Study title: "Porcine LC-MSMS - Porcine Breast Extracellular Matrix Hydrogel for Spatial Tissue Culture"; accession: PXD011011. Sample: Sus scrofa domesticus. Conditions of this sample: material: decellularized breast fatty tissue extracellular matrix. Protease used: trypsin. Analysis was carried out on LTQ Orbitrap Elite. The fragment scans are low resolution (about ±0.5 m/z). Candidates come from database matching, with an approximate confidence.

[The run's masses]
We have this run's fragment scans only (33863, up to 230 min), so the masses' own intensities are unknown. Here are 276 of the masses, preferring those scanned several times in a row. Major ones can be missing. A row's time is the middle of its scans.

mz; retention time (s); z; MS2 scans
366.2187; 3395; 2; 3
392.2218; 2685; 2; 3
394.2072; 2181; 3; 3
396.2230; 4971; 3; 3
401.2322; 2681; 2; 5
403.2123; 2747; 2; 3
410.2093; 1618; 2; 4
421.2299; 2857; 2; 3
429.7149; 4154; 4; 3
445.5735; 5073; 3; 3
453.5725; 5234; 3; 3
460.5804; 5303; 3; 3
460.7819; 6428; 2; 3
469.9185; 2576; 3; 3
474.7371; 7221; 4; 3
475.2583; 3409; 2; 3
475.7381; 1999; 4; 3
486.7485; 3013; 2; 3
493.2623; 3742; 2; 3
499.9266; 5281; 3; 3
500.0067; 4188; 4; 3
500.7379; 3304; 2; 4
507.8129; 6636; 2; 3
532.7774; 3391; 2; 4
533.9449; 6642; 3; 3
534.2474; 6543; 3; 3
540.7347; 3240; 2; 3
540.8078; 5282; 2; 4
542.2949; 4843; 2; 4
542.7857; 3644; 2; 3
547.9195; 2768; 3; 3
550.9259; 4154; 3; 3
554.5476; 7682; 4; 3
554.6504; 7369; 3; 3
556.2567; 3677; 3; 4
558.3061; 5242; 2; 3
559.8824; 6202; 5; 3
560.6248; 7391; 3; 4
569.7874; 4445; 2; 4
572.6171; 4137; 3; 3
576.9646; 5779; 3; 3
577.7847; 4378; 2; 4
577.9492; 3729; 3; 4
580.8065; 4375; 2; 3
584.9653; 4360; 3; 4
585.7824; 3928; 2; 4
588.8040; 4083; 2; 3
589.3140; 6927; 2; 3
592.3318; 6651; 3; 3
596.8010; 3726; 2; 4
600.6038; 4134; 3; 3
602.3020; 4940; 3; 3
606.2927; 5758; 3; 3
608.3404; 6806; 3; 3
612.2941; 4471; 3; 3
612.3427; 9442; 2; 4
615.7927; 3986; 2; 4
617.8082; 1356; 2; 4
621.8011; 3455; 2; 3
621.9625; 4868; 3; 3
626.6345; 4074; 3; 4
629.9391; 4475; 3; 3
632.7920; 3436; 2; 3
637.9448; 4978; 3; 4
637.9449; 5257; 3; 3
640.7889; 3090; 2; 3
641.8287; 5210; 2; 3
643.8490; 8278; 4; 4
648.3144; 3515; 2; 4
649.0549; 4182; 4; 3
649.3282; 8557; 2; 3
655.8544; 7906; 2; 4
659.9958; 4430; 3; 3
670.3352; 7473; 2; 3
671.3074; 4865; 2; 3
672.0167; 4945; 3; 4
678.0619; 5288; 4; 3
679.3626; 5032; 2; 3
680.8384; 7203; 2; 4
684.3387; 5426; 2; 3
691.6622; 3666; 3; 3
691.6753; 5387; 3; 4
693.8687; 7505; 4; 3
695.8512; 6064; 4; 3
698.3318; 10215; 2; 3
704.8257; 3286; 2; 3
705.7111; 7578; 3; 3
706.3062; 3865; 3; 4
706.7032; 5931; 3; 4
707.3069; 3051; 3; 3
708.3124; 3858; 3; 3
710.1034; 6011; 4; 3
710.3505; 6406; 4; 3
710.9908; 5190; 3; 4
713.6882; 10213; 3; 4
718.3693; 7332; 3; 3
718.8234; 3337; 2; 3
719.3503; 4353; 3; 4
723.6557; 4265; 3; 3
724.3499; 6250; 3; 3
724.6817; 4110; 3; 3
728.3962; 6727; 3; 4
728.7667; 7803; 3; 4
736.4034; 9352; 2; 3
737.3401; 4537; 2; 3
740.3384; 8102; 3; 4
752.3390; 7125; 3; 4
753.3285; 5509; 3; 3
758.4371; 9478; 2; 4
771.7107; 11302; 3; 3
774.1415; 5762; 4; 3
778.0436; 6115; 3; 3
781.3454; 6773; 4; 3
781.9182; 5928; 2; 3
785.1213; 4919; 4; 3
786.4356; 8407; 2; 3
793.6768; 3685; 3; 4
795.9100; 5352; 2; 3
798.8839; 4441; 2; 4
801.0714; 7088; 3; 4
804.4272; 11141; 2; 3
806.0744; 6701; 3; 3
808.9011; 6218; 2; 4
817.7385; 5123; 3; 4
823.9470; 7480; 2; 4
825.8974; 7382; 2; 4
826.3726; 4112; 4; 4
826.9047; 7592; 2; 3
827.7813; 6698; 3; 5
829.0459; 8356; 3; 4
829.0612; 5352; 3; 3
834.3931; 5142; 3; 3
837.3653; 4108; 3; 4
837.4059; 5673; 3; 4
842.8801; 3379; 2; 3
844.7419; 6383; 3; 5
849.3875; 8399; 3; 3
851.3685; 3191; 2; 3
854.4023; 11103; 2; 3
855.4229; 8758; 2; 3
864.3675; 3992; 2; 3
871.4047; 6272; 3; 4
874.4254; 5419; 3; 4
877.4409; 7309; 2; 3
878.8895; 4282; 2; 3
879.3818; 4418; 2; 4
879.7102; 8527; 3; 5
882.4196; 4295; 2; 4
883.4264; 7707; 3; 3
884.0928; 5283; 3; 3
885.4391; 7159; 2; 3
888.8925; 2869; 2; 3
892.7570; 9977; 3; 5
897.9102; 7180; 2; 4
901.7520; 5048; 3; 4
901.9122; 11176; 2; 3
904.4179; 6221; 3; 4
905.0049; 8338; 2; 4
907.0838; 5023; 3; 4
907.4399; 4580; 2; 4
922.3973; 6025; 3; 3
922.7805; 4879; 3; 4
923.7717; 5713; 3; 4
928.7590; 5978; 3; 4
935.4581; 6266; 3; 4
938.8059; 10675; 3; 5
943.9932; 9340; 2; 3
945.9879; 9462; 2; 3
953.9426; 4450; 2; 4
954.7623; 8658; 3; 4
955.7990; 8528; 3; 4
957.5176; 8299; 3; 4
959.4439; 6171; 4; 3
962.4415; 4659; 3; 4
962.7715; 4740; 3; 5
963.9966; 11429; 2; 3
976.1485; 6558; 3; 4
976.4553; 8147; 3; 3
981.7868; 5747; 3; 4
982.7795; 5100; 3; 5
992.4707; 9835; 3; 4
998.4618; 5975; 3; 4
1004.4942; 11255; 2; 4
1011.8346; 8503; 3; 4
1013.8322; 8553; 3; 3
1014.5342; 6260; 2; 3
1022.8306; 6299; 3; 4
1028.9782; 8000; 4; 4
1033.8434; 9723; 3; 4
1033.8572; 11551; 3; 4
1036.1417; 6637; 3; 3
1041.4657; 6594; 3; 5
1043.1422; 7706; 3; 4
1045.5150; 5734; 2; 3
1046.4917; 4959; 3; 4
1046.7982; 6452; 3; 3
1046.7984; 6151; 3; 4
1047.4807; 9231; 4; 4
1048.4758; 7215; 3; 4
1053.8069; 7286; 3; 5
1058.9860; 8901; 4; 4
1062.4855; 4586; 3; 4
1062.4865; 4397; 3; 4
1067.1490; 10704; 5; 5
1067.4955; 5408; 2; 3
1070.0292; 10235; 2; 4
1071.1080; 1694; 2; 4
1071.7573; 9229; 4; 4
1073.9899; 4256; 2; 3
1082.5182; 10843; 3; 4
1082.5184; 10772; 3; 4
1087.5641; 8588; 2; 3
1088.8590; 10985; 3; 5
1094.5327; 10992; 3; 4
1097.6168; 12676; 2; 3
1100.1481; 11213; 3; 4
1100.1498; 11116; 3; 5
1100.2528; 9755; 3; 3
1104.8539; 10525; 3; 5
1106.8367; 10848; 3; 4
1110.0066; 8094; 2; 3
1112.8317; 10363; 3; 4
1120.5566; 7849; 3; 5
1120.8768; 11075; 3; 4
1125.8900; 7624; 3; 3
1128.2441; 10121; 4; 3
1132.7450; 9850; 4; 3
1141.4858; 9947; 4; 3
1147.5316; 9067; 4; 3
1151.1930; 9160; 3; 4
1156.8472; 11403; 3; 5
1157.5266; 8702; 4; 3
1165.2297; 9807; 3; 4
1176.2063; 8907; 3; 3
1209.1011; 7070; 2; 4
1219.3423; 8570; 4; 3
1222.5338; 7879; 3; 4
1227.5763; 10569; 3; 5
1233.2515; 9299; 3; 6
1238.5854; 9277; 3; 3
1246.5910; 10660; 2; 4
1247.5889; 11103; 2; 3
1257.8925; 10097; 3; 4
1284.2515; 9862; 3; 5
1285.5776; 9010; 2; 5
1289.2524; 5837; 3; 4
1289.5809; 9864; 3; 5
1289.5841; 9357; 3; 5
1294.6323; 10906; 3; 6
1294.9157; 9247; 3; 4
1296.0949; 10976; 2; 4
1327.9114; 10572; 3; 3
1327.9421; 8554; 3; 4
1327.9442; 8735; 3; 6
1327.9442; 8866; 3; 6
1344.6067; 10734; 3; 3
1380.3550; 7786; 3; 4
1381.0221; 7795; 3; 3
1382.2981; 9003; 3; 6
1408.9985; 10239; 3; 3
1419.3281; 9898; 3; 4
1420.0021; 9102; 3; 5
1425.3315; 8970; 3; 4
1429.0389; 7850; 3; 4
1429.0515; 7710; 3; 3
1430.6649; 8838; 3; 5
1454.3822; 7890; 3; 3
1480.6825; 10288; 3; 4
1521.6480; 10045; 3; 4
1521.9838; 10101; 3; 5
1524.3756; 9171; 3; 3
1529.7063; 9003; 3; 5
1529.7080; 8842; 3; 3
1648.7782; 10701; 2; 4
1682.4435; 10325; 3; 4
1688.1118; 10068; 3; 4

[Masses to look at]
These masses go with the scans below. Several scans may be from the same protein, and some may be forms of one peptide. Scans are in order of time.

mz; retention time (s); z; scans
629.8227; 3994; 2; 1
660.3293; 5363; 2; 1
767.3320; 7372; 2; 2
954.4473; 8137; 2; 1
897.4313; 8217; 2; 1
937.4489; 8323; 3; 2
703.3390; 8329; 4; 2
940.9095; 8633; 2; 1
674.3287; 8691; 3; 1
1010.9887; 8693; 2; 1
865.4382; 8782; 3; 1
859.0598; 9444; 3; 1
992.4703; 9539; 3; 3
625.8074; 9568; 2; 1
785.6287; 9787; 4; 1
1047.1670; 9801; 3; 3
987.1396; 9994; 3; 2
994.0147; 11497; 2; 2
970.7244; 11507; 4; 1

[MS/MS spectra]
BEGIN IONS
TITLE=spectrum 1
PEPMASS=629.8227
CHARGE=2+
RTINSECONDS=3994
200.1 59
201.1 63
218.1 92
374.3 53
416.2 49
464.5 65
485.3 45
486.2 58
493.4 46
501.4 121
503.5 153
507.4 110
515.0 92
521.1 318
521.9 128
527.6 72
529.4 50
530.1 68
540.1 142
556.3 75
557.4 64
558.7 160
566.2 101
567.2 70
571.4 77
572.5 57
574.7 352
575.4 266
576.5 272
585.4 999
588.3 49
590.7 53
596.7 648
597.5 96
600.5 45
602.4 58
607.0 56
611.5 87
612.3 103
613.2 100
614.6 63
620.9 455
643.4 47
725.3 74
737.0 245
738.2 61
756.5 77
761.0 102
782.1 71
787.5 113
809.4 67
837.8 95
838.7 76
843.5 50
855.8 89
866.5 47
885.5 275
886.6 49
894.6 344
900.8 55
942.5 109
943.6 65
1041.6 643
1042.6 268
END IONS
Peptide call: ASEALRQEGVQA - 0.99
Source protein: Collagen alpha-3(VI) chain (COL6A3, A0A8D1N6W3)
Peak assignments: 585.4 b_11^2+ or y_11-18^2+, 1041.6 b_10, 620.9 precursor-18^2+, 885.5 b_8, 1042.6 b_10 isotope, 503.5 y_5, 787.5 y_7, 942.5 b_9, 218.1 y_2, 756.5 b_7, 943.6 b_9 isotope, 201.1 y_2-17, 200.1 y_2-18, 374.3 y_4, 886.6 b_8 isotope, 485.3 y_5-18

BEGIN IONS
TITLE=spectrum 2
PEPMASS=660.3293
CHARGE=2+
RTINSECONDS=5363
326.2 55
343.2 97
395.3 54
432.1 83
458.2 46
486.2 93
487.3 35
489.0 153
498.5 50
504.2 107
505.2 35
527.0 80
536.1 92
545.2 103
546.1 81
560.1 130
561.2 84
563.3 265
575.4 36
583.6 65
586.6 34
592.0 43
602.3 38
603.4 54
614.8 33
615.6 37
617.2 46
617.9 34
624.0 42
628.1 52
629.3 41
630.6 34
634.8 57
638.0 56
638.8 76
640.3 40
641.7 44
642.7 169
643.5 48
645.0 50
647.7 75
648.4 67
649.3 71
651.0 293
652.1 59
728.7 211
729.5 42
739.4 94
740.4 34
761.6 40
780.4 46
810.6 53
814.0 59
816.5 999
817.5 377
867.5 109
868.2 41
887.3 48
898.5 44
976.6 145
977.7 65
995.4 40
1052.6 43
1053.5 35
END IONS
Peptide call: ETLC[+57.0215]PGVTDISK - 0.80
Source protein: Collagen alpha-3(VI) chain (COL6A3, A0A8D1N6W3), if the peptide is right
Peak assignments: 816.5 y_8, 817.5 y_8 isotope, 563.3 y_5, 489.0 y_9^2+, 976.6 y_9, 504.2 b_4, 545.2 y_10^2+ or y_5-18, 739.4 b_7-18, 486.2 b_4-18, 977.7 y_9 isotope, 326.2 b_3-18, 640.3 b_6-18, 487.3 b_4-18 isotope, 505.2 b_4 isotope, 740.4 b_7-18 isotope

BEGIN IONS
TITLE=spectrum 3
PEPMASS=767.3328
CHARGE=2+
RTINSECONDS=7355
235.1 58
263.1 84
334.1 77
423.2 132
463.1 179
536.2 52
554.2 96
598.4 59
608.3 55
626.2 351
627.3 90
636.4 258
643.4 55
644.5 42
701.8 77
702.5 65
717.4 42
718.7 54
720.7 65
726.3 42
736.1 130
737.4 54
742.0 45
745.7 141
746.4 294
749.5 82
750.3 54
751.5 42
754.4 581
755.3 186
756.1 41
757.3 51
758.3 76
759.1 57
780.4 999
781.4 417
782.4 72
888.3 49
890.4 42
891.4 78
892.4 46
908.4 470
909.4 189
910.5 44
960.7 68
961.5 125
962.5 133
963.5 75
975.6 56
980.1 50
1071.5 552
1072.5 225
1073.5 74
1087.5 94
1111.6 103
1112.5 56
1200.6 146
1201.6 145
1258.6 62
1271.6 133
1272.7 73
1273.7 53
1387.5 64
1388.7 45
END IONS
Peptide call: DFAEYQPEMFEK - 0.99
Source protein: Collagen alpha-3(VI) chain (COL6A3, A0A8D1N6W3)
Peak assignments: 780.4 y_6, 754.4 b_6, 1071.5 y_8, 908.4 y_7, 781.4 y_6 isotope, 626.2 b_5, 636.4 y_10^2+, 1072.5 y_8 isotope, 909.4 y_7 isotope, 755.3 b_6 isotope, 463.1 b_4, 1200.6 y_9, 1271.6 y_10, 962.5 b_8-18, 423.2 y_3, 1111.6 b_9, 554.2 y_4, 627.3 b_5 isotope, 263.1 b_2, 891.4 y_7-17, 334.1 b_3, 1272.7 y_10 isotope, 1387.5 b_11, 1258.6 b_10, 598.4 a_5, 235.1 a_2, 1112.5 b_9 isotope, 608.3 b_5-18, 737.4 b_6-17, 892.4 y_7-17 isotope, 1388.7 b_11 isotope, 890.4 y_7-18, 726.3 a_6

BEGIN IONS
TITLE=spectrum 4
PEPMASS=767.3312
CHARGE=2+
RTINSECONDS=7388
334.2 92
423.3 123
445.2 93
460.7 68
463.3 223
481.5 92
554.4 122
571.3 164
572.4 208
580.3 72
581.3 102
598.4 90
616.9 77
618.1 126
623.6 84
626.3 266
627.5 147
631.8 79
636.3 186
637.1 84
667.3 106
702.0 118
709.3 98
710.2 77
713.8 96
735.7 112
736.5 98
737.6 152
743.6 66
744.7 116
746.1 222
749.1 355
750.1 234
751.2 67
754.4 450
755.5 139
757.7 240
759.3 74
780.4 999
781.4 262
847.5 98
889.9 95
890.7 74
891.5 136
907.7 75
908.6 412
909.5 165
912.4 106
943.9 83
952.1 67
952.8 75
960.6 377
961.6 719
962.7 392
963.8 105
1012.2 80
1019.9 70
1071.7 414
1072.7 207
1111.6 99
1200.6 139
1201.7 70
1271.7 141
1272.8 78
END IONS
The same precursor as scan 3. Shared peaks include scan 3's y_3, y_4, y_6, y_7, y_8, y_9, y_10 and y_10^2+.
Peptide call: DFAEYQPEMFEK - 0.99
Source protein: Collagen alpha-3(VI) chain (COL6A3, A0A8D1N6W3)
Peak assignments: 780.4 y_6, 754.4 b_6, 1071.7 y_8, 908.6 y_7, 626.3 b_5, 781.4 y_6 isotope, 463.3 b_4, 1072.7 y_8 isotope, 636.3 y_10^2+, 909.5 y_7 isotope, 1271.7 y_10, 755.5 b_6 isotope, 1200.6 y_9, 891.5 y_7-17, 423.3 y_3, 554.4 y_4, 1111.6 b_9, 445.2 b_4-18, 334.2 b_3, 598.4 a_5, 1272.8 y_10 isotope, 1201.7 y_9 isotope

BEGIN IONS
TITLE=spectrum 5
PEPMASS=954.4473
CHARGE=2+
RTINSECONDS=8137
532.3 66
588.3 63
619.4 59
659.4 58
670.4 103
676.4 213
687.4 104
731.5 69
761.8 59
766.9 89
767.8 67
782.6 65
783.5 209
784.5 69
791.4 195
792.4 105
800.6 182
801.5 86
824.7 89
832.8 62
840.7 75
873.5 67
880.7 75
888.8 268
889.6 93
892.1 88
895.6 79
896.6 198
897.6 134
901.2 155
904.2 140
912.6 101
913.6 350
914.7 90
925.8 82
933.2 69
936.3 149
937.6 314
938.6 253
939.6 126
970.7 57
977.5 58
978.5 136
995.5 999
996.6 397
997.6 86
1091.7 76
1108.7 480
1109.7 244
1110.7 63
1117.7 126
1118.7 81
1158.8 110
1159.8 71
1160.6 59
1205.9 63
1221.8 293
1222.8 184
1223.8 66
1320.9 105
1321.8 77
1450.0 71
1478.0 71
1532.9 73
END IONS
Peptide call: AC[+57.0215]NLEVILGFDGSRDQN - 0.99
Source protein: Collagen alpha-3(VI) chain (COL6A3, A0A8D1N6W3)
Peak assignments: 995.5 y_9, 1108.7 y_10, 996.6 y_9 isotope, 913.6 b_8, 1221.8 y_11, 888.8 b_16^2+, 1109.7 y_10 isotope, 676.4 y_6, 783.5 b_7-17, 896.6 b_8-17, 791.4 y_7, 1222.8 y_11 isotope, 800.6 b_7, 978.5 y_9-17, 897.6 b_8-17 isotope, 1117.7 b_10, 792.4 y_7 isotope, 1320.9 y_12, 687.4 b_6, 670.4 b_6-17, 914.7 b_8 isotope, 824.7 b_15^2+, 801.5 b_7 isotope, 1118.7 b_10 isotope, 895.6 b_8-18, 1321.8 y_12 isotope, 1091.7 y_10-17, 1532.9 b_14, 1450.0 y_13, 784.5 b_7-17 isotope, 532.3 y_4, 782.6 b_7-18, 588.3 b_5, 619.4 y_5, 977.5 y_9-18, 970.7 b_9

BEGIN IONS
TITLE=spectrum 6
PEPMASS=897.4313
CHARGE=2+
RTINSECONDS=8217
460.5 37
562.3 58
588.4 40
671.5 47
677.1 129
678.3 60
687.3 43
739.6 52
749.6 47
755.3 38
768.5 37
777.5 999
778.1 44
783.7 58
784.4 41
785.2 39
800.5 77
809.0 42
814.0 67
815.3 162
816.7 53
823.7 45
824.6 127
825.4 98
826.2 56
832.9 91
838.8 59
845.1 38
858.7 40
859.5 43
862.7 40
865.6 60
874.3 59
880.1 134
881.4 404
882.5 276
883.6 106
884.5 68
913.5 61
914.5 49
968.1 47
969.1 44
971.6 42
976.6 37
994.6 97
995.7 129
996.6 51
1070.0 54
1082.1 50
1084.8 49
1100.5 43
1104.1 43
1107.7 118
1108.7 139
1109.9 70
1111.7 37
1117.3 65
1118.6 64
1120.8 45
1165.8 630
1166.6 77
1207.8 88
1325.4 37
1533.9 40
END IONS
Against scan 5, the neutral mass is about 114.03 Da lighter. Recurring here: that scan's b_5, b_6, b_7 and b_8. Moved by the same mass: scan 5's y_6 to 562.3 (y_5 here), y_7 to 677.1 (y_6 here), y_9 to 881.4 (y_8 here), y_10 to 994.6 (y_9 here), y_11 to 1107.7 (y_10 here).
Peptide call: AC[+57.0215]NLEVILGFDGSRDQ - 0.70
Source protein: Collagen alpha-3(VI) chain (COL6A3, A0A8D1N6W3), if the peptide is right
Peak assignments: 881.4 y_8, 882.5 y_8 isotope, 677.1 y_6, 824.6 y_7 or b_15^2+, 1107.7 y_10, 994.6 y_9, 800.5 b_7, 913.5 b_8, 678.3 y_6 isotope, 562.3 y_5, 687.3 b_6, 1100.5 b_10-17, 588.4 b_5, 976.6 y_9-18

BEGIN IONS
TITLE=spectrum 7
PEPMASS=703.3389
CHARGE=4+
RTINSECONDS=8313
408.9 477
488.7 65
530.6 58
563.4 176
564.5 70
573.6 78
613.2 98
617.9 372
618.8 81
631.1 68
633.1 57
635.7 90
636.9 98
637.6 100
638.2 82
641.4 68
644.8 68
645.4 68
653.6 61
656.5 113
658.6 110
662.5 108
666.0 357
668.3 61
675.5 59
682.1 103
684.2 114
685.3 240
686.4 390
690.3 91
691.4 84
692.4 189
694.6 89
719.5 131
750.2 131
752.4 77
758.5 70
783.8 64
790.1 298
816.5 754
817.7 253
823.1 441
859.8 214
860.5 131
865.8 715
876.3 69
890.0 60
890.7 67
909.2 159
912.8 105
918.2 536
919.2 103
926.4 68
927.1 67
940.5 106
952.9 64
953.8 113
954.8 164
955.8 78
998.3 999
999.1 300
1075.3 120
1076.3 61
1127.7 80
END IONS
Peptide call: SEQVLETLHDAMHETLC[+57.0215]PGVTDISK - 0.99
Source protein: Collagen alpha-3(VI) chain (COL6A3, A0A8D1N6W3)
Peak assignments: 998.3 b_17^2+, 816.5 y_8, 865.8 y_23^3+, 918.2 b_16^2+, 408.9 y_8^2+, 823.1 y_22^3+, 686.4 b_6, 666.0 b_17^3+, 790.1 y_21^3+, 817.7 y_8 isotope, 563.4 y_5, 719.5 y_7, 1075.3 b_19^2+, 662.5 y_6, 1127.7 y_20^2+, 564.5 y_5 isotope, 645.4 y_6-17

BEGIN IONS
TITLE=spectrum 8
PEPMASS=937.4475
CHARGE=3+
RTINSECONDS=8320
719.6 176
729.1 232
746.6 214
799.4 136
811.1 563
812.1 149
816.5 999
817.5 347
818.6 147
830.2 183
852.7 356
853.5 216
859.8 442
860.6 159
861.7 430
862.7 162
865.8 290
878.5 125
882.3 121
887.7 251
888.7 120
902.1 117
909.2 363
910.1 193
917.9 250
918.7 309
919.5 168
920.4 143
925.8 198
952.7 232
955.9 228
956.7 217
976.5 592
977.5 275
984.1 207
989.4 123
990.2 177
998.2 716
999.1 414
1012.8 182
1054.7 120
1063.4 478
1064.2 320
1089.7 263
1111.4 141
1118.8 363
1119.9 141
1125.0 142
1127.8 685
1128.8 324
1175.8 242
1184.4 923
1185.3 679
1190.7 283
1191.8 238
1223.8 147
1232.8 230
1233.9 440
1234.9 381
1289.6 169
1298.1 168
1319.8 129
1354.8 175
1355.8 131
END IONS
Same neutral mass as scan 7, at another charge and at about the same time. The peaks in common include scan 7's b_17^2+, y_7, y_8 and y_20^2+.
Peptide call: SEQVLETLHDAMHETLC[+57.0215]PGVTDISK - 0.99
Source protein: Collagen alpha-3(VI) chain (COL6A3, A0A8D1N6W3)
Peak assignments: 816.5 y_8, 1184.4 y_21^2+, 998.2 b_17^2+, 1127.8 y_20^2+, 976.5 y_9, 811.1 b_14^2+, 1063.4 y_19^2+, 1233.9 y_22^2+, 861.7 b_15^2+, 817.5 y_8 isotope, 1190.7 y_11, 977.5 y_9 isotope, 1089.7 y_10, 887.7 y_16^2+, 1191.8 y_11 isotope, 729.1 y_13^2+, 1232.8 b_22^2+, 955.9 y_17^2+, 746.6 b_13^2+, 830.2 y_15^2+, 1012.8 y_18^2+, 719.6 y_7, 1354.8 b_12, 1298.1 y_23^2+, 1223.8 b_11 or b_22-18^2+, 1355.8 b_12 isotope, 1319.8 y_12

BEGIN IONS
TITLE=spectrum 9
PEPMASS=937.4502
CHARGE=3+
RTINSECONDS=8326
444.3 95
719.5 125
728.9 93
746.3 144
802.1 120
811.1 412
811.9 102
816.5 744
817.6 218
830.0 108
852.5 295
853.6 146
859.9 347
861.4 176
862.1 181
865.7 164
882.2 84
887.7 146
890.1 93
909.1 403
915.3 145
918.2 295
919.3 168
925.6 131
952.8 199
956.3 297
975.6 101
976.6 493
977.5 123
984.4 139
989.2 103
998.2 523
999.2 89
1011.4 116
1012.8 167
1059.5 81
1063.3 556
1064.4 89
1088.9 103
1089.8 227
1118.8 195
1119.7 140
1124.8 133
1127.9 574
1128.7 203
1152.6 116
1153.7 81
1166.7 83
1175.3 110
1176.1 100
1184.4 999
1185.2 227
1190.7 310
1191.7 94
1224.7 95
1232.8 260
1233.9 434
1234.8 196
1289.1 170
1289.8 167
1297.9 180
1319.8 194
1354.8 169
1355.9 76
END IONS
Same neutral mass as scan 7, at another charge and at about the same time. Recurring here: that scan's b_16^2+, b_17^2+, y_7, y_8 and y_20^2+.
Peptide call: SEQVLETLHDAMHETLC[+57.0215]PGVTDISK - 0.99
Source protein: Collagen alpha-3(VI) chain (COL6A3, A0A8D1N6W3)
Peak assignments: 1184.4 y_21^2+, 816.5 y_8, 1127.9 y_20^2+, 1063.3 y_19^2+, 998.2 b_17^2+, 976.6 y_9, 1233.9 y_22^2+, 811.1 b_14^2+, 1190.7 y_11, 956.3 y_17^2+, 918.2 b_16^2+, 852.5 b_15-18^2+, 1232.8 b_22^2+, 1089.8 y_10, 817.6 y_8 isotope, 1319.8 y_12, 1297.9 y_23^2+, 861.4 b_15^2+, 1354.8 b_12, 1012.8 y_18^2+, 887.7 y_16^2+, 1124.8 b_20^2+, 719.5 y_7, 977.5 y_9 isotope, 802.1 b_14-18^2+, 1152.6 b_10, 1175.3 b_21^2+ or y_21-18^2+, 830.0 y_15^2+, 989.2 b_17-18^2+, 444.3 b_4, 1191.7 y_11 isotope, 728.9 y_13^2+, 1153.7 b_10 isotope, 1355.9 b_12 isotope

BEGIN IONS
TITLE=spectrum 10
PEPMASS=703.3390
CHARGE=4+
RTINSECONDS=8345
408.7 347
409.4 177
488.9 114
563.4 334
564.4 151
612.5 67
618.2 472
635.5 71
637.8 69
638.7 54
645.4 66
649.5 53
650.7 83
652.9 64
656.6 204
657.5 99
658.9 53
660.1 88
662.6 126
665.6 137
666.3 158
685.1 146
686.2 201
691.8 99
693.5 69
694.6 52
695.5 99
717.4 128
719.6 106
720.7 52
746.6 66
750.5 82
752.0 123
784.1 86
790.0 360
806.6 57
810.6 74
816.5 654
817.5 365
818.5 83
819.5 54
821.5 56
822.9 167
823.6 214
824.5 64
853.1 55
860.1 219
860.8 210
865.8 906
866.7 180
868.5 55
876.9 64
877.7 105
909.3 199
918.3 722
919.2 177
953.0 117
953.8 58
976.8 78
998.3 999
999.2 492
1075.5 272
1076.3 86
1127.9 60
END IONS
Same precursor as scan 7. The peaks in common include scan 7's y_5, y_6, y_7, y_8, y_8^2+, y_20^2+, y_21^3+ and y_23^3+.
Peptide call: SEQVLETLHDAMHETLC[+57.0215]PGVTDISK - 0.99
Source protein: Collagen alpha-3(VI) chain (COL6A3, A0A8D1N6W3)
Peak assignments: 998.3 b_17^2+, 865.8 y_23^3+, 918.3 b_16^2+, 816.5 y_8, 817.5 y_8 isotope, 790.0 y_21^3+, 408.7 y_8^2+, 563.4 y_5, 686.2 b_6, 564.4 y_5 isotope, 717.4 b_19^3+, 662.6 y_6, 488.9 y_9^2+, 719.6 y_7, 645.4 y_6-17, 1127.9 y_20^2+, 720.7 y_7 isotope

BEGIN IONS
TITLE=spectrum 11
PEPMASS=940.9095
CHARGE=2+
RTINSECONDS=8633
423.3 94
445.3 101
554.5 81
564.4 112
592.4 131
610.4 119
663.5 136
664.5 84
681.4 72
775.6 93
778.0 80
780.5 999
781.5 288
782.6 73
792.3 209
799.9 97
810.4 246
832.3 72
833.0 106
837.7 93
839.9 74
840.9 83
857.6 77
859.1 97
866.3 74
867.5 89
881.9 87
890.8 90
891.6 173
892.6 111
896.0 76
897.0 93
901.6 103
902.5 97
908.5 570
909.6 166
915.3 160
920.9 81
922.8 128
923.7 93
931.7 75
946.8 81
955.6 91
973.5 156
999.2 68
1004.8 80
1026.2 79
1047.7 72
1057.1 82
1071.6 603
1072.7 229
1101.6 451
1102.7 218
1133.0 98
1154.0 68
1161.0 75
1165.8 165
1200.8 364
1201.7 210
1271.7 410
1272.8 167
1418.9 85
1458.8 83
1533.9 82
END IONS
Relative to scan 3, the neutral mass is about 347.15 Da heavier. Shared peaks include scan 3's y_3, y_4, y_6, y_7, y_8, y_9 and y_10. Moved by the same mass: that scan's b_2 to 610.4 (b_5 here), b_3 to 681.4 (b_6 here), b_4 to 810.4 (b_7 here), b_5 to 973.5 (b_8 here), b_6 to 1101.6 (b_9 here).
Peptide call: EAFDFAEYQPEMFEK - 0.99
Source protein: Collagen alpha-3(VI) chain (COL6A3, A0A8D1N6W3)
Peak assignments: 780.5 y_6, 1071.6 y_8, 908.5 y_7, 1101.6 b_9, 1271.7 y_10, 1200.8 y_9, 781.5 y_6 isotope, 810.4 b_7, 1072.7 y_8 isotope, 1102.7 b_9 isotope, 1201.7 y_9 isotope, 1272.8 y_10 isotope, 909.6 y_7 isotope, 973.5 b_8, 663.5 b_6-18, 592.4 b_5-18, 610.4 b_5, 445.3 b_4-18, 423.3 y_3, 955.6 b_8-18, 1458.8 b_12, 554.5 y_4, 681.4 b_6

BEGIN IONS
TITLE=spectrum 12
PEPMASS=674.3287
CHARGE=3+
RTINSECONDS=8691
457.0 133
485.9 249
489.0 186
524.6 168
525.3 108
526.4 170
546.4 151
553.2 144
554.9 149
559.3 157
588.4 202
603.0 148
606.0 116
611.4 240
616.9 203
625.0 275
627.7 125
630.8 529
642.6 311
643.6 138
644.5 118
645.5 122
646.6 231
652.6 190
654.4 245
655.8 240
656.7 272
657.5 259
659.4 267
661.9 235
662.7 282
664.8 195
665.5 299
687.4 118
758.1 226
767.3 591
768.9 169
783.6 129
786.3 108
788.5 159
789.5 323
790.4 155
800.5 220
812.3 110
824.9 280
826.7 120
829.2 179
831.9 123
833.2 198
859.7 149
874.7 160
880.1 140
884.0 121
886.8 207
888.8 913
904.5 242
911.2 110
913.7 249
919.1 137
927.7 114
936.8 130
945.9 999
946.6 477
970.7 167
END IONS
Compared with scan 5, the neutral mass is about 113.08 Da heavier. Shared peaks include that scan's b_5, b_6, b_7, b_8, b_9 and b_16^2+. Moved by the same mass: that scan's y_6 to 789.5 (y_7 here), y_7 to 904.5 (y_8 here).
Peptide call: AC[+57.0215]NLEVILGFDGSRDQNI - 0.99
Source protein: Collagen alpha-3(VI) chain (COL6A3, A0A8D1N6W3)
Peak assignments: 945.9 b_17^2+, 888.8 b_16^2+, 767.3 b_14^2+, 789.5 y_7, 485.9 b_9^2+, 913.7 b_8, 904.5 y_8, 611.4 y_11^2+, 800.5 b_7, 616.9 b_11^2+, 588.4 b_5, 526.4 y_9^2+, 970.7 b_9, 790.4 y_7 isotope, 554.9 y_10^2+, 645.5 y_5 or b_12^2+, 687.4 b_6

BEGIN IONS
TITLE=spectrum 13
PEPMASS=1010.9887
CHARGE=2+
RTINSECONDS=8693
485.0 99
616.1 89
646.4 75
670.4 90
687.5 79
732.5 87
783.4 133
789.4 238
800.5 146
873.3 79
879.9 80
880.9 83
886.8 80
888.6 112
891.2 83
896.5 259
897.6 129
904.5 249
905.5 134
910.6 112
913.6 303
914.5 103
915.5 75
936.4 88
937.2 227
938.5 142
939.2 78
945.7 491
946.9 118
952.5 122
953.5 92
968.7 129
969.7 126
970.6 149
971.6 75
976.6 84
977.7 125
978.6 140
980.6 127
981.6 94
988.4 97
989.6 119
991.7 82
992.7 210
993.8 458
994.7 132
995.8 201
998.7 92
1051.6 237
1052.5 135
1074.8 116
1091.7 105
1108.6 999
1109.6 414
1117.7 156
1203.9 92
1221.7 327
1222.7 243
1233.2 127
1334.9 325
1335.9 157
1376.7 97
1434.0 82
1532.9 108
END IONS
The same neutral mass as scan 12, in a different charge state and at about the same time. Recurring here: scan 12's b_6, b_7, b_8, b_9, b_17^2+, y_7 and y_8.
Peptide call: AC[+57.0215]NLEVILGFDGSRDQNI - 0.99
Source protein: Collagen alpha-3(VI) chain (COL6A3, A0A8D1N6W3)
Peak assignments: 1108.6 y_10, 945.7 b_17^2+, 1109.6 y_10 isotope, 1221.7 y_11, 1334.9 y_12, 913.6 b_8, 896.5 b_8-17, 904.5 y_8, 1222.7 y_11 isotope, 789.4 y_7, 1051.6 y_9, 1335.9 y_12 isotope, 1117.7 b_10, 970.6 b_9, 800.5 b_7, 1052.5 y_9 isotope, 905.5 y_8 isotope, 783.4 b_7-17, 897.6 b_8-17 isotope, 1532.9 b_14, 914.5 b_8 isotope, 1376.7 b_13, 670.4 b_6-17, 732.5 y_6, 687.5 b_6, 971.6 b_9 isotope

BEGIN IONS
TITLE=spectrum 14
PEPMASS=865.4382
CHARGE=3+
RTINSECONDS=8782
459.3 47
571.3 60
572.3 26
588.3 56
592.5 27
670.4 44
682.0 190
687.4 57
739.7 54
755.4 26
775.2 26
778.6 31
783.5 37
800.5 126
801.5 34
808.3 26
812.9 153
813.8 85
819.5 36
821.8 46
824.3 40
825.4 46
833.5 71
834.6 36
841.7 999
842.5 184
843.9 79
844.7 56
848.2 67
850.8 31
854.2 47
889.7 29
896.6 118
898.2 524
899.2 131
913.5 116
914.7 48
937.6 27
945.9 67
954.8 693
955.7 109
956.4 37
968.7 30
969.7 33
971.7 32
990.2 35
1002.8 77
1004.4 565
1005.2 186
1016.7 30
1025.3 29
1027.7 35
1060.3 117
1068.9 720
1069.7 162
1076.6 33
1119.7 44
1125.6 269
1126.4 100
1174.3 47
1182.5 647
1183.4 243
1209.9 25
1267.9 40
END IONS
Against scan 12, the neutral mass is about 573.33 Da heavier. Shared peaks include scan 12's b_5, b_7 and b_8. Moved by the same mass, divided by the ion's charge: scan 12's y_9^2+ to 812.9 (y_14^2+ here), y_10^2+ to 841.7 (y_15^2+ here), y_11^2+ to 898.2 (y_16^2+ here).
Peptide call: AC[+57.0215]NLEVILGFDGSRDQNIFVAQK - 0.99
Source protein: Collagen alpha-3(VI) chain (COL6A3, A0A8D1N6W3)
Peak assignments: 841.7 y_15^2+, 1068.9 y_19^2+, 954.8 y_17^2+, 1182.5 y_21^2+, 1004.4 y_18^2+, 898.2 y_16^2+, 682.0 y_12^2+, 812.9 y_14^2+, 800.5 b_7, 913.5 b_8, 571.3 b_5-17, 588.3 b_5, 914.7 b_8 isotope, 459.3 b_4, 819.5 y_7, 592.5 y_5, 572.3 b_5-17 isotope

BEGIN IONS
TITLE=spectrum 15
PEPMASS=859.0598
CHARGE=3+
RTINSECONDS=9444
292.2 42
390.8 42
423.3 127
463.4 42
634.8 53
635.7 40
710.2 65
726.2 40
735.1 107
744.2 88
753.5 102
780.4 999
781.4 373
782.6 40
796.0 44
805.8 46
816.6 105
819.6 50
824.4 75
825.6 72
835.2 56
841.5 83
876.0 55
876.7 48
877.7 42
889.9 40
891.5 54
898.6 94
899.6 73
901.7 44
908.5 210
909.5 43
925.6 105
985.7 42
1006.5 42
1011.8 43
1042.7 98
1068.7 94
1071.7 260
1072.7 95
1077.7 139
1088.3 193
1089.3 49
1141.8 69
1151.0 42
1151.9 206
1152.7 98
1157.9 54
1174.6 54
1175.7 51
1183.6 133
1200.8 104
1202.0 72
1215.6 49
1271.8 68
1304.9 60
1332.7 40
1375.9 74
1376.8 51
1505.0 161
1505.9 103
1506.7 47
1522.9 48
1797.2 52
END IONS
Compared with scan 11, the neutral mass is about 694.35 Da heavier. Shared peaks include that scan's y_3, y_6, y_7, y_8, y_9 and y_10. Shifted by that mass: that scan's b_5 to 1304.9 (b_13 here), b_6 to 1375.9 (b_14 here), b_7 to 1505.0 (b_15 here).
Peptide call: ATTPAGPVEAFDFAEYQPEMFEK - 0.99
Source protein: Collagen alpha-3(VI) chain (COL6A3, A0A8D1N6W3)
Peak assignments: 780.4 y_6, 781.4 y_6 isotope, 1071.7 y_8, 908.5 y_7, 1151.9 y_20^2+, 1505.0 b_15, 1183.6 y_9-17, 423.3 y_3, 1200.8 y_9, 1505.9 b_15 isotope, 1042.7 b_11, 1072.7 y_8 isotope, 898.6 b_17^2+, 744.2 b_15-18^2+, 824.4 b_9, 1375.9 b_14, 1202.0 y_9 isotope, 1141.8 b_21-18^2+, 1271.8 y_10, 710.2 y_11^2+, 1304.9 b_13, 1157.9 b_12, 891.5 y_7-17, 1376.8 b_14 isotope, 876.7 y_14^2+, 1011.8 b_19^2+, 909.5 y_7 isotope

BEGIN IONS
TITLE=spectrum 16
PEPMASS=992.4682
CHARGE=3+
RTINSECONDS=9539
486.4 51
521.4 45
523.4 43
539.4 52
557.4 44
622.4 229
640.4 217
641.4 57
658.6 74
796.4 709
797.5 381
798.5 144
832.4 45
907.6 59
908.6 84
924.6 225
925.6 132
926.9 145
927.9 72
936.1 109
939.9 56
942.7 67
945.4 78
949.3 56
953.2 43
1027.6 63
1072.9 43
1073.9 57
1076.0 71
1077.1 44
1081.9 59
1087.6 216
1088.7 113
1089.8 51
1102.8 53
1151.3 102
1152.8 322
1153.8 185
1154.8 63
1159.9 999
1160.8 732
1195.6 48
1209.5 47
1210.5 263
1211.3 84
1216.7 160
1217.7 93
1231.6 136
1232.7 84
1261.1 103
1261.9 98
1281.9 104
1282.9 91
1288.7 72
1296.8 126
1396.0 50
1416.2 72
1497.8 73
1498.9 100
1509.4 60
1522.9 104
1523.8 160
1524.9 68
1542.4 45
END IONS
Peptide call: VSVVATTPAGPVEAFDFAEYQPEM[+15.9949]FEK - 0.20; VSVVATTPAGPVEAFDFAEYQP[+15.9949]EMFEK - 0.15
Source protein: Collagen alpha-3(VI) chain (COL6A3, A0A8D1N6W3), if the peptide is right
Peak assignments under the best match: 1159.9 y_20^2+, 796.4 y_6, 797.5 y_6 isotope, 1210.5 y_21^2+, 924.6 y_7, 640.4 b_14^2+ or b_7-18, 1087.6 y_8, 1523.8 b_16-18, 1216.7 y_9, 925.6 y_7 isotope, 1088.7 y_8 isotope, 936.1 b_19-18^2+, 1217.7 y_9 isotope, 658.6 b_7, 1524.9 b_16-18 isotope, 907.6 y_7-17, 949.3 y_15^2+, 539.4 b_6-18, 557.4 b_6

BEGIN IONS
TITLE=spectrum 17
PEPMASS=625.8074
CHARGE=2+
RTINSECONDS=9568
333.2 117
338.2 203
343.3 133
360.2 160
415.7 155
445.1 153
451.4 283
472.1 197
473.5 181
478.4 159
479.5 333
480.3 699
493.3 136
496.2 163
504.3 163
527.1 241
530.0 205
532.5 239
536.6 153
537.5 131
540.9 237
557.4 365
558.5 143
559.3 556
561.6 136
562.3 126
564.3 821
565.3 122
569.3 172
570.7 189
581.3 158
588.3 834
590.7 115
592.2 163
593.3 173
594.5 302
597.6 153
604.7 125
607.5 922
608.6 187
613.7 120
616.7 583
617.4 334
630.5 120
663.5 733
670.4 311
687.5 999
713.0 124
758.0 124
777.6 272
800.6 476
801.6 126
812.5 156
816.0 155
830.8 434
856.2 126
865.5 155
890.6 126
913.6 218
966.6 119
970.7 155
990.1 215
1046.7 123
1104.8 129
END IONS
Relative to scan 5, this peptide measures about 657.28 Da lighter. Recurring here: that scan's b_5, b_6, b_7, b_8 and b_9. Shifted by that mass: scan 5's y_9 to 338.2 (y_3 here), y_10 to 451.4 (y_4 here), y_11 to 564.3 (y_5 here), y_12 to 663.5 (y_6 here).
Peptide call: AC[+57.0215]NLEVILGFD - 0.99
Source protein: Collagen alpha-3(VI) chain (COL6A3, A0A8D1N6W3)
Peak assignments: 687.5 b_6, 588.3 b_5, 564.3 y_5, 663.5 y_6, 616.7 precursor-18^2+, 800.6 b_7, 670.4 b_6-17, 451.4 y_4, 913.6 b_8, 338.2 y_3, 970.7 b_9, 801.6 b_7 isotope, 565.3 y_5 isotope

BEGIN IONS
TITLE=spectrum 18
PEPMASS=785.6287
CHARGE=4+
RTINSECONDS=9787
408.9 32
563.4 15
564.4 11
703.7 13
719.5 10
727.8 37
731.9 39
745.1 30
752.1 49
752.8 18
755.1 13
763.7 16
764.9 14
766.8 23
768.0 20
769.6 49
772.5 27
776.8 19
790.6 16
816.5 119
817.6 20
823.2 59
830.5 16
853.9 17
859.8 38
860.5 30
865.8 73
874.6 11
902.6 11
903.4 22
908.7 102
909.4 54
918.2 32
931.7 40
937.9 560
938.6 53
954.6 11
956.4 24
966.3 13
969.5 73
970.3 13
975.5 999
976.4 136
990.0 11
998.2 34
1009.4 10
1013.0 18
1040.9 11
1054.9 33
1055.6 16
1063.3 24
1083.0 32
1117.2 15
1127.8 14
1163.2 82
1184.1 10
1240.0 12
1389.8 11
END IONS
Against scan 9, this peptide measures about 329.16 Da heavier. Shared peaks include scan 9's y_8 and y_19^2+. Shifted by that mass, divided by the ion's charge: that scan's b_14^2+ to 975.5 (b_17^2+ here).
Peptide call: SELSEQVLETLHDAMHETLC[+57.0215]PGVTDISK - 0.99
Source protein: Collagen alpha-3(VI) chain (COL6A3, A0A8D1N6W3)
Peak assignments: 975.5 b_17^2+, 937.9 y_25^3+, 816.5 y_8, 908.7 y_24^3+, 752.1 y_20^3+, 408.9 y_8^2+, 1063.3 y_19^2+, 817.6 y_8 isotope

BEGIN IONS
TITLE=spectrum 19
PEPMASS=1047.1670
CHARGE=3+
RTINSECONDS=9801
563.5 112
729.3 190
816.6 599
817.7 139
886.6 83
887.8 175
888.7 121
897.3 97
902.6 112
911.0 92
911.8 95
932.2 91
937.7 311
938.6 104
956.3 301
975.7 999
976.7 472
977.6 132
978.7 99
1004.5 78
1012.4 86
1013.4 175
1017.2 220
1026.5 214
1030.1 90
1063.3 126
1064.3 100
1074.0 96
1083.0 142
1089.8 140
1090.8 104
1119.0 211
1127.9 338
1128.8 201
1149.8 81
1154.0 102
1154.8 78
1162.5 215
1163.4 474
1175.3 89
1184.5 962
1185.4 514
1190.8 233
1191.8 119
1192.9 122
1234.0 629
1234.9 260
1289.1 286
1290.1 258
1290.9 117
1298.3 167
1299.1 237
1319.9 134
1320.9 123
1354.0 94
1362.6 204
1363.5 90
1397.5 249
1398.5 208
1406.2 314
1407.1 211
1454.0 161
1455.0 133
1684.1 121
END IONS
The same neutral mass as scan 18, in a different charge state and at about the same time. The peaks in common include that scan's y_8, y_19^2+ and y_25^3+.
Peptide call: SELSEQVLETLHDAMHETLC[+57.0215]PGVTDISK - 0.99
Source protein: Collagen alpha-3(VI) chain (COL6A3, A0A8D1N6W3)
Peak assignments: 1184.5 y_21^2+, 1234.0 y_22^2+, 816.6 y_8, 1127.9 y_20^2+, 937.7 y_25^3+, 956.3 y_17^2+, 1397.5 b_25^2+, 1190.8 y_11, 1017.2 b_18-18^2+, 1362.6 y_24^2+, 729.3 y_13^2+, 887.8 y_16^2+, 1083.0 b_19^2+, 1089.8 y_10, 817.7 y_8 isotope, 1319.9 y_12, 1063.3 y_19^2+, 1320.9 y_12 isotope, 1684.1 b_15, 1191.8 y_11 isotope, 563.5 y_5, 1090.8 y_10 isotope, 911.0 b_16^2+, 886.6 b_8

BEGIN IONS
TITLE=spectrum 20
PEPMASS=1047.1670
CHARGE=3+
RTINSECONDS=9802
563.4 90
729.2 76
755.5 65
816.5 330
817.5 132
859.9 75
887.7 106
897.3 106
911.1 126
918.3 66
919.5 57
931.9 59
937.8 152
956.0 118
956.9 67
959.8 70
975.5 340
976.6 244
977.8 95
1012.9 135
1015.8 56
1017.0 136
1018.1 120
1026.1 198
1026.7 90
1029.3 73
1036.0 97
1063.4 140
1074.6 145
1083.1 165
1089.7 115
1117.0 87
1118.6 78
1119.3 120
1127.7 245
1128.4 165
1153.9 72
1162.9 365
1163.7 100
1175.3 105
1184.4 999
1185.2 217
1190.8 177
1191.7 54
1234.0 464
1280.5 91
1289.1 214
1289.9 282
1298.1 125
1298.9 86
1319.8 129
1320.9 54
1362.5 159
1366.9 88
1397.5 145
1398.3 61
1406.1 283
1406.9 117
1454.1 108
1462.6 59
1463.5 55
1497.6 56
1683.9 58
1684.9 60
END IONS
The same precursor as scan 19 and at about the same time. The peaks in common include scan 19's y_16^2+, y_17^2+, y_19^2+, y_20^2+, y_21^2+, y_22^2+, y_24^2+ and y_25^3+.
Peptide call: SELSEQVLETLHDAMHETLC[+57.0215]PGVTDISK - 0.99
Source protein: Collagen alpha-3(VI) chain (COL6A3, A0A8D1N6W3)
Peak assignments: 1184.4 y_21^2+, 1234.0 y_22^2+, 1162.9 b_20^2+, 975.5 b_17^2+ or y_26^3+, 816.5 y_8, 1406.1 y_25^2+, 1127.7 y_20^2+, 1026.1 b_18^2+, 1190.8 y_11, 1362.5 y_24^2+, 937.8 y_25^3+, 1397.5 b_25^2+, 1063.4 y_19^2+, 1012.9 y_18^2+, 817.5 y_8 isotope, 1319.8 y_12, 911.1 b_16^2+, 1298.1 y_23^2+, 956.0 y_17^2+, 1089.7 y_10, 1454.1 b_26^2+, 887.7 y_16^2+, 1175.3 y_21-18^2+, 1280.5 b_23-18^2+, 563.4 y_5, 1366.9 b_12, 1118.6 y_20-18^2+, 729.2 y_13^2+, 1153.9 b_20-18^2+, 755.5 b_7-18, 1684.9 b_15 isotope, 1462.6 y_26^2+, 1683.9 b_15, 1015.8 b_9, 1497.6 b_27^2+, 1191.7 y_11 isotope, 1320.9 y_12 isotope

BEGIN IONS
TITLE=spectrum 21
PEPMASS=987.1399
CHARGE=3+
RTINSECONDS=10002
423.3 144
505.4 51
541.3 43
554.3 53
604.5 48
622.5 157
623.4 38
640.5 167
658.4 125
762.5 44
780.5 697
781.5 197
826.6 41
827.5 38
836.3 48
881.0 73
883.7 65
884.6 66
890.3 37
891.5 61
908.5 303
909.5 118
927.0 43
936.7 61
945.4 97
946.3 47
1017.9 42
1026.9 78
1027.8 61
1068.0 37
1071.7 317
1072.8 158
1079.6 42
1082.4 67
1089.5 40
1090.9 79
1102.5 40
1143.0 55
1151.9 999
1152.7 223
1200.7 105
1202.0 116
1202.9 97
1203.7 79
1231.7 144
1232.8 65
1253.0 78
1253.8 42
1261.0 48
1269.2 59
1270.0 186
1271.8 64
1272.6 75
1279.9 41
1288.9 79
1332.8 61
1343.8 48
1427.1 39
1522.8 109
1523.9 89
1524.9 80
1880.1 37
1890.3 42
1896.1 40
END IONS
Relative to scan 15, the neutral mass is about 384.24 Da heavier. Shared peaks include that scan's y_3, y_6, y_7, y_8, y_9, y_10 and y_20^2+. Moved by the same mass, divided by the ion's charge: scan 15's b_17^2+ to 1090.9 (b_21^2+ here).
Peptide call: VSVVATTPAGPVEAFDFAEYQPEMFEK - 0.99
Source protein: Collagen alpha-3(VI) chain (COL6A3, A0A8D1N6W3)
Peak assignments: 1151.9 y_20^2+, 780.5 y_6, 1071.7 y_8, 908.5 y_7, 781.5 y_6 isotope, 640.5 b_14^2+ or b_7-18, 1072.8 y_8 isotope, 423.3 y_3, 658.4 b_7, 909.5 y_7 isotope, 1202.0 y_21^2+, 1200.7 y_9, 945.4 b_19^2+, 1090.9 b_21^2+, 1026.9 b_20^2+, 1253.0 y_22^2+, 883.7 b_10, 1271.8 y_10, 891.5 y_7-17, 1269.2 b_24^2+, 554.3 y_4, 1079.6 b_12, 826.6 b_9, 1279.9 b_14

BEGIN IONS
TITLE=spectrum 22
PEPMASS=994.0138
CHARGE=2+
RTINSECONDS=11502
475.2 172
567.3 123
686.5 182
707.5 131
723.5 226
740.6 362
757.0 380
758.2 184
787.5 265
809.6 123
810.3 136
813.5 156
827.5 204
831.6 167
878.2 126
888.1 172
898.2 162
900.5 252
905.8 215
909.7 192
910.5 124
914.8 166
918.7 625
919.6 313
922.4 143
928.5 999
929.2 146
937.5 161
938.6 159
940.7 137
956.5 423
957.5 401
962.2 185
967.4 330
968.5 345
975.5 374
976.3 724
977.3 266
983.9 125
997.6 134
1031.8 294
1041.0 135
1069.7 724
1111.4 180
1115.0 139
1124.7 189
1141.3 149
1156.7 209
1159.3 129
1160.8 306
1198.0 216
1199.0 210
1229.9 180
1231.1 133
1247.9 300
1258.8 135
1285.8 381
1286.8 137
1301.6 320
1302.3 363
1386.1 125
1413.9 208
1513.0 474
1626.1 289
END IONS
Peptide call: VGNVQELSELSEQVLETL - 0.99
Source protein: Collagen alpha-3(VI) chain (COL6A3, A0A8D1N6W3)
Peak assignments: 1069.7 b_10, 918.7 y_8, 1513.0 b_14, 1285.8 b_12, 740.6 b_7, 919.6 y_8 isotope, 1160.8 y_10, 1247.9 y_11, 1031.8 y_9, 1626.1 b_15, 723.5 b_7-17, 1156.7 b_11, 1413.9 b_13, 827.5 b_8, 831.6 y_7, 1286.8 b_12 isotope, 809.6 b_8-18

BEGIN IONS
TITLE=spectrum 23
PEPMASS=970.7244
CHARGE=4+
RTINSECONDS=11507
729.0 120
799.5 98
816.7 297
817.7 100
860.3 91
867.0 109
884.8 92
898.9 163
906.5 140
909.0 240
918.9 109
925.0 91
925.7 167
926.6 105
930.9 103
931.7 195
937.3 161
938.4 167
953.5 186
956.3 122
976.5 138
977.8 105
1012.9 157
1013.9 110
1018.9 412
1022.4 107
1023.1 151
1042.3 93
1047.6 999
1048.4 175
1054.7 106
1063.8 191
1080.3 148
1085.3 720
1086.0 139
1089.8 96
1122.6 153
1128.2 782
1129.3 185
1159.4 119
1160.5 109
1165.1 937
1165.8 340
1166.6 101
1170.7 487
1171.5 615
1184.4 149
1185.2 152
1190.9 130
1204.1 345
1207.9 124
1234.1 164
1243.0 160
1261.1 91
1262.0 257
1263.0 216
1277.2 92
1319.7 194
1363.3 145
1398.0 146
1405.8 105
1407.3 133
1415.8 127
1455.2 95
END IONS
Peptide call: VGNVQELSELSEQVLETLHDAMHETLC[+57.0215]PGVTDISK isolated at M+1 - 0.85
Source protein: Collagen alpha-3(VI) chain (COL6A3, A0A8D1N6W3)
Peak assignments: 1047.6 y_28^3+, 1085.3 y_29^3+, 1170.7 y_31^3+, 1319.7 y_12, 1184.4 y_21^2+, 976.5 y_9, 956.3 y_17^2+ or b_9, 1405.8 y_25^2+, 799.5 y_8-17 or a_8

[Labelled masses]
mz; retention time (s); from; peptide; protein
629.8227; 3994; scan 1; ASEALRQEGVQA; COL6A3
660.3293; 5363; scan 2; ETLC[+57.0215]PGVTDISK (uncertain); COL6A3, if the peptide is right
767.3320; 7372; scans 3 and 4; DFAEYQPEMFEK; COL6A3
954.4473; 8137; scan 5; AC[+57.0215]NLEVILGFDGSRDQN; COL6A3
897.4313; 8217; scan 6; AC[+57.0215]NLEVILGFDGSRDQ (uncertain); COL6A3, if the peptide is right
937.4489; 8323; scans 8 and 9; SEQVLETLHDAMHETLC[+57.0215]PGVTDISK; COL6A3
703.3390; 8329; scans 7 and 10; SEQVLETLHDAMHETLC[+57.0215]PGVTDISK; COL6A3
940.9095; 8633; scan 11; EAFDFAEYQPEMFEK; COL6A3
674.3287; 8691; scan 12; AC[+57.0215]NLEVILGFDGSRDQNI; COL6A3
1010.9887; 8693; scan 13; AC[+57.0215]NLEVILGFDGSRDQNI; COL6A3
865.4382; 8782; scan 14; AC[+57.0215]NLEVILGFDGSRDQNIFVAQK; COL6A3
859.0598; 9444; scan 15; ATTPAGPVEAFDFAEYQPEMFEK; COL6A3
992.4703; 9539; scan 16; VSVVATTPAGPVEAFDFAEYQPEM[+15.9949]FEK (only a guess); COL6A3, if the peptide is right
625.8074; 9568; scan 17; AC[+57.0215]NLEVILGFD; COL6A3
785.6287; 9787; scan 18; SELSEQVLETLHDAMHETLC[+57.0215]PGVTDISK; COL6A3
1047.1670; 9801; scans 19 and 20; SELSEQVLETLHDAMHETLC[+57.0215]PGVTDISK; COL6A3
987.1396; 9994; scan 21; VSVVATTPAGPVEAFDFAEYQPEMFEK; COL6A3
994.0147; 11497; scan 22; VGNVQELSELSEQVLETL; COL6A3
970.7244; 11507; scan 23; VGNVQELSELSEQVLETLHDAMHETLC[+57.0215]PGVTDISK isolated at M+1; COL6A3

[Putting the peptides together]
- Scans 1, 3, 4, 5, 7, 8, 9, 10, 11, 12, 13, 14, 15, 17, 18, 19, 20, 21, 22 and 23: 13 peptides of Collagen alpha-3(VI) chain (COL6A3, A0A8D1N6W3). These scans cover residues 1592-1649, 1680-1706 and 1758-1769 of its 2917 residues. Scans 2, 6 and 16 may belong here too.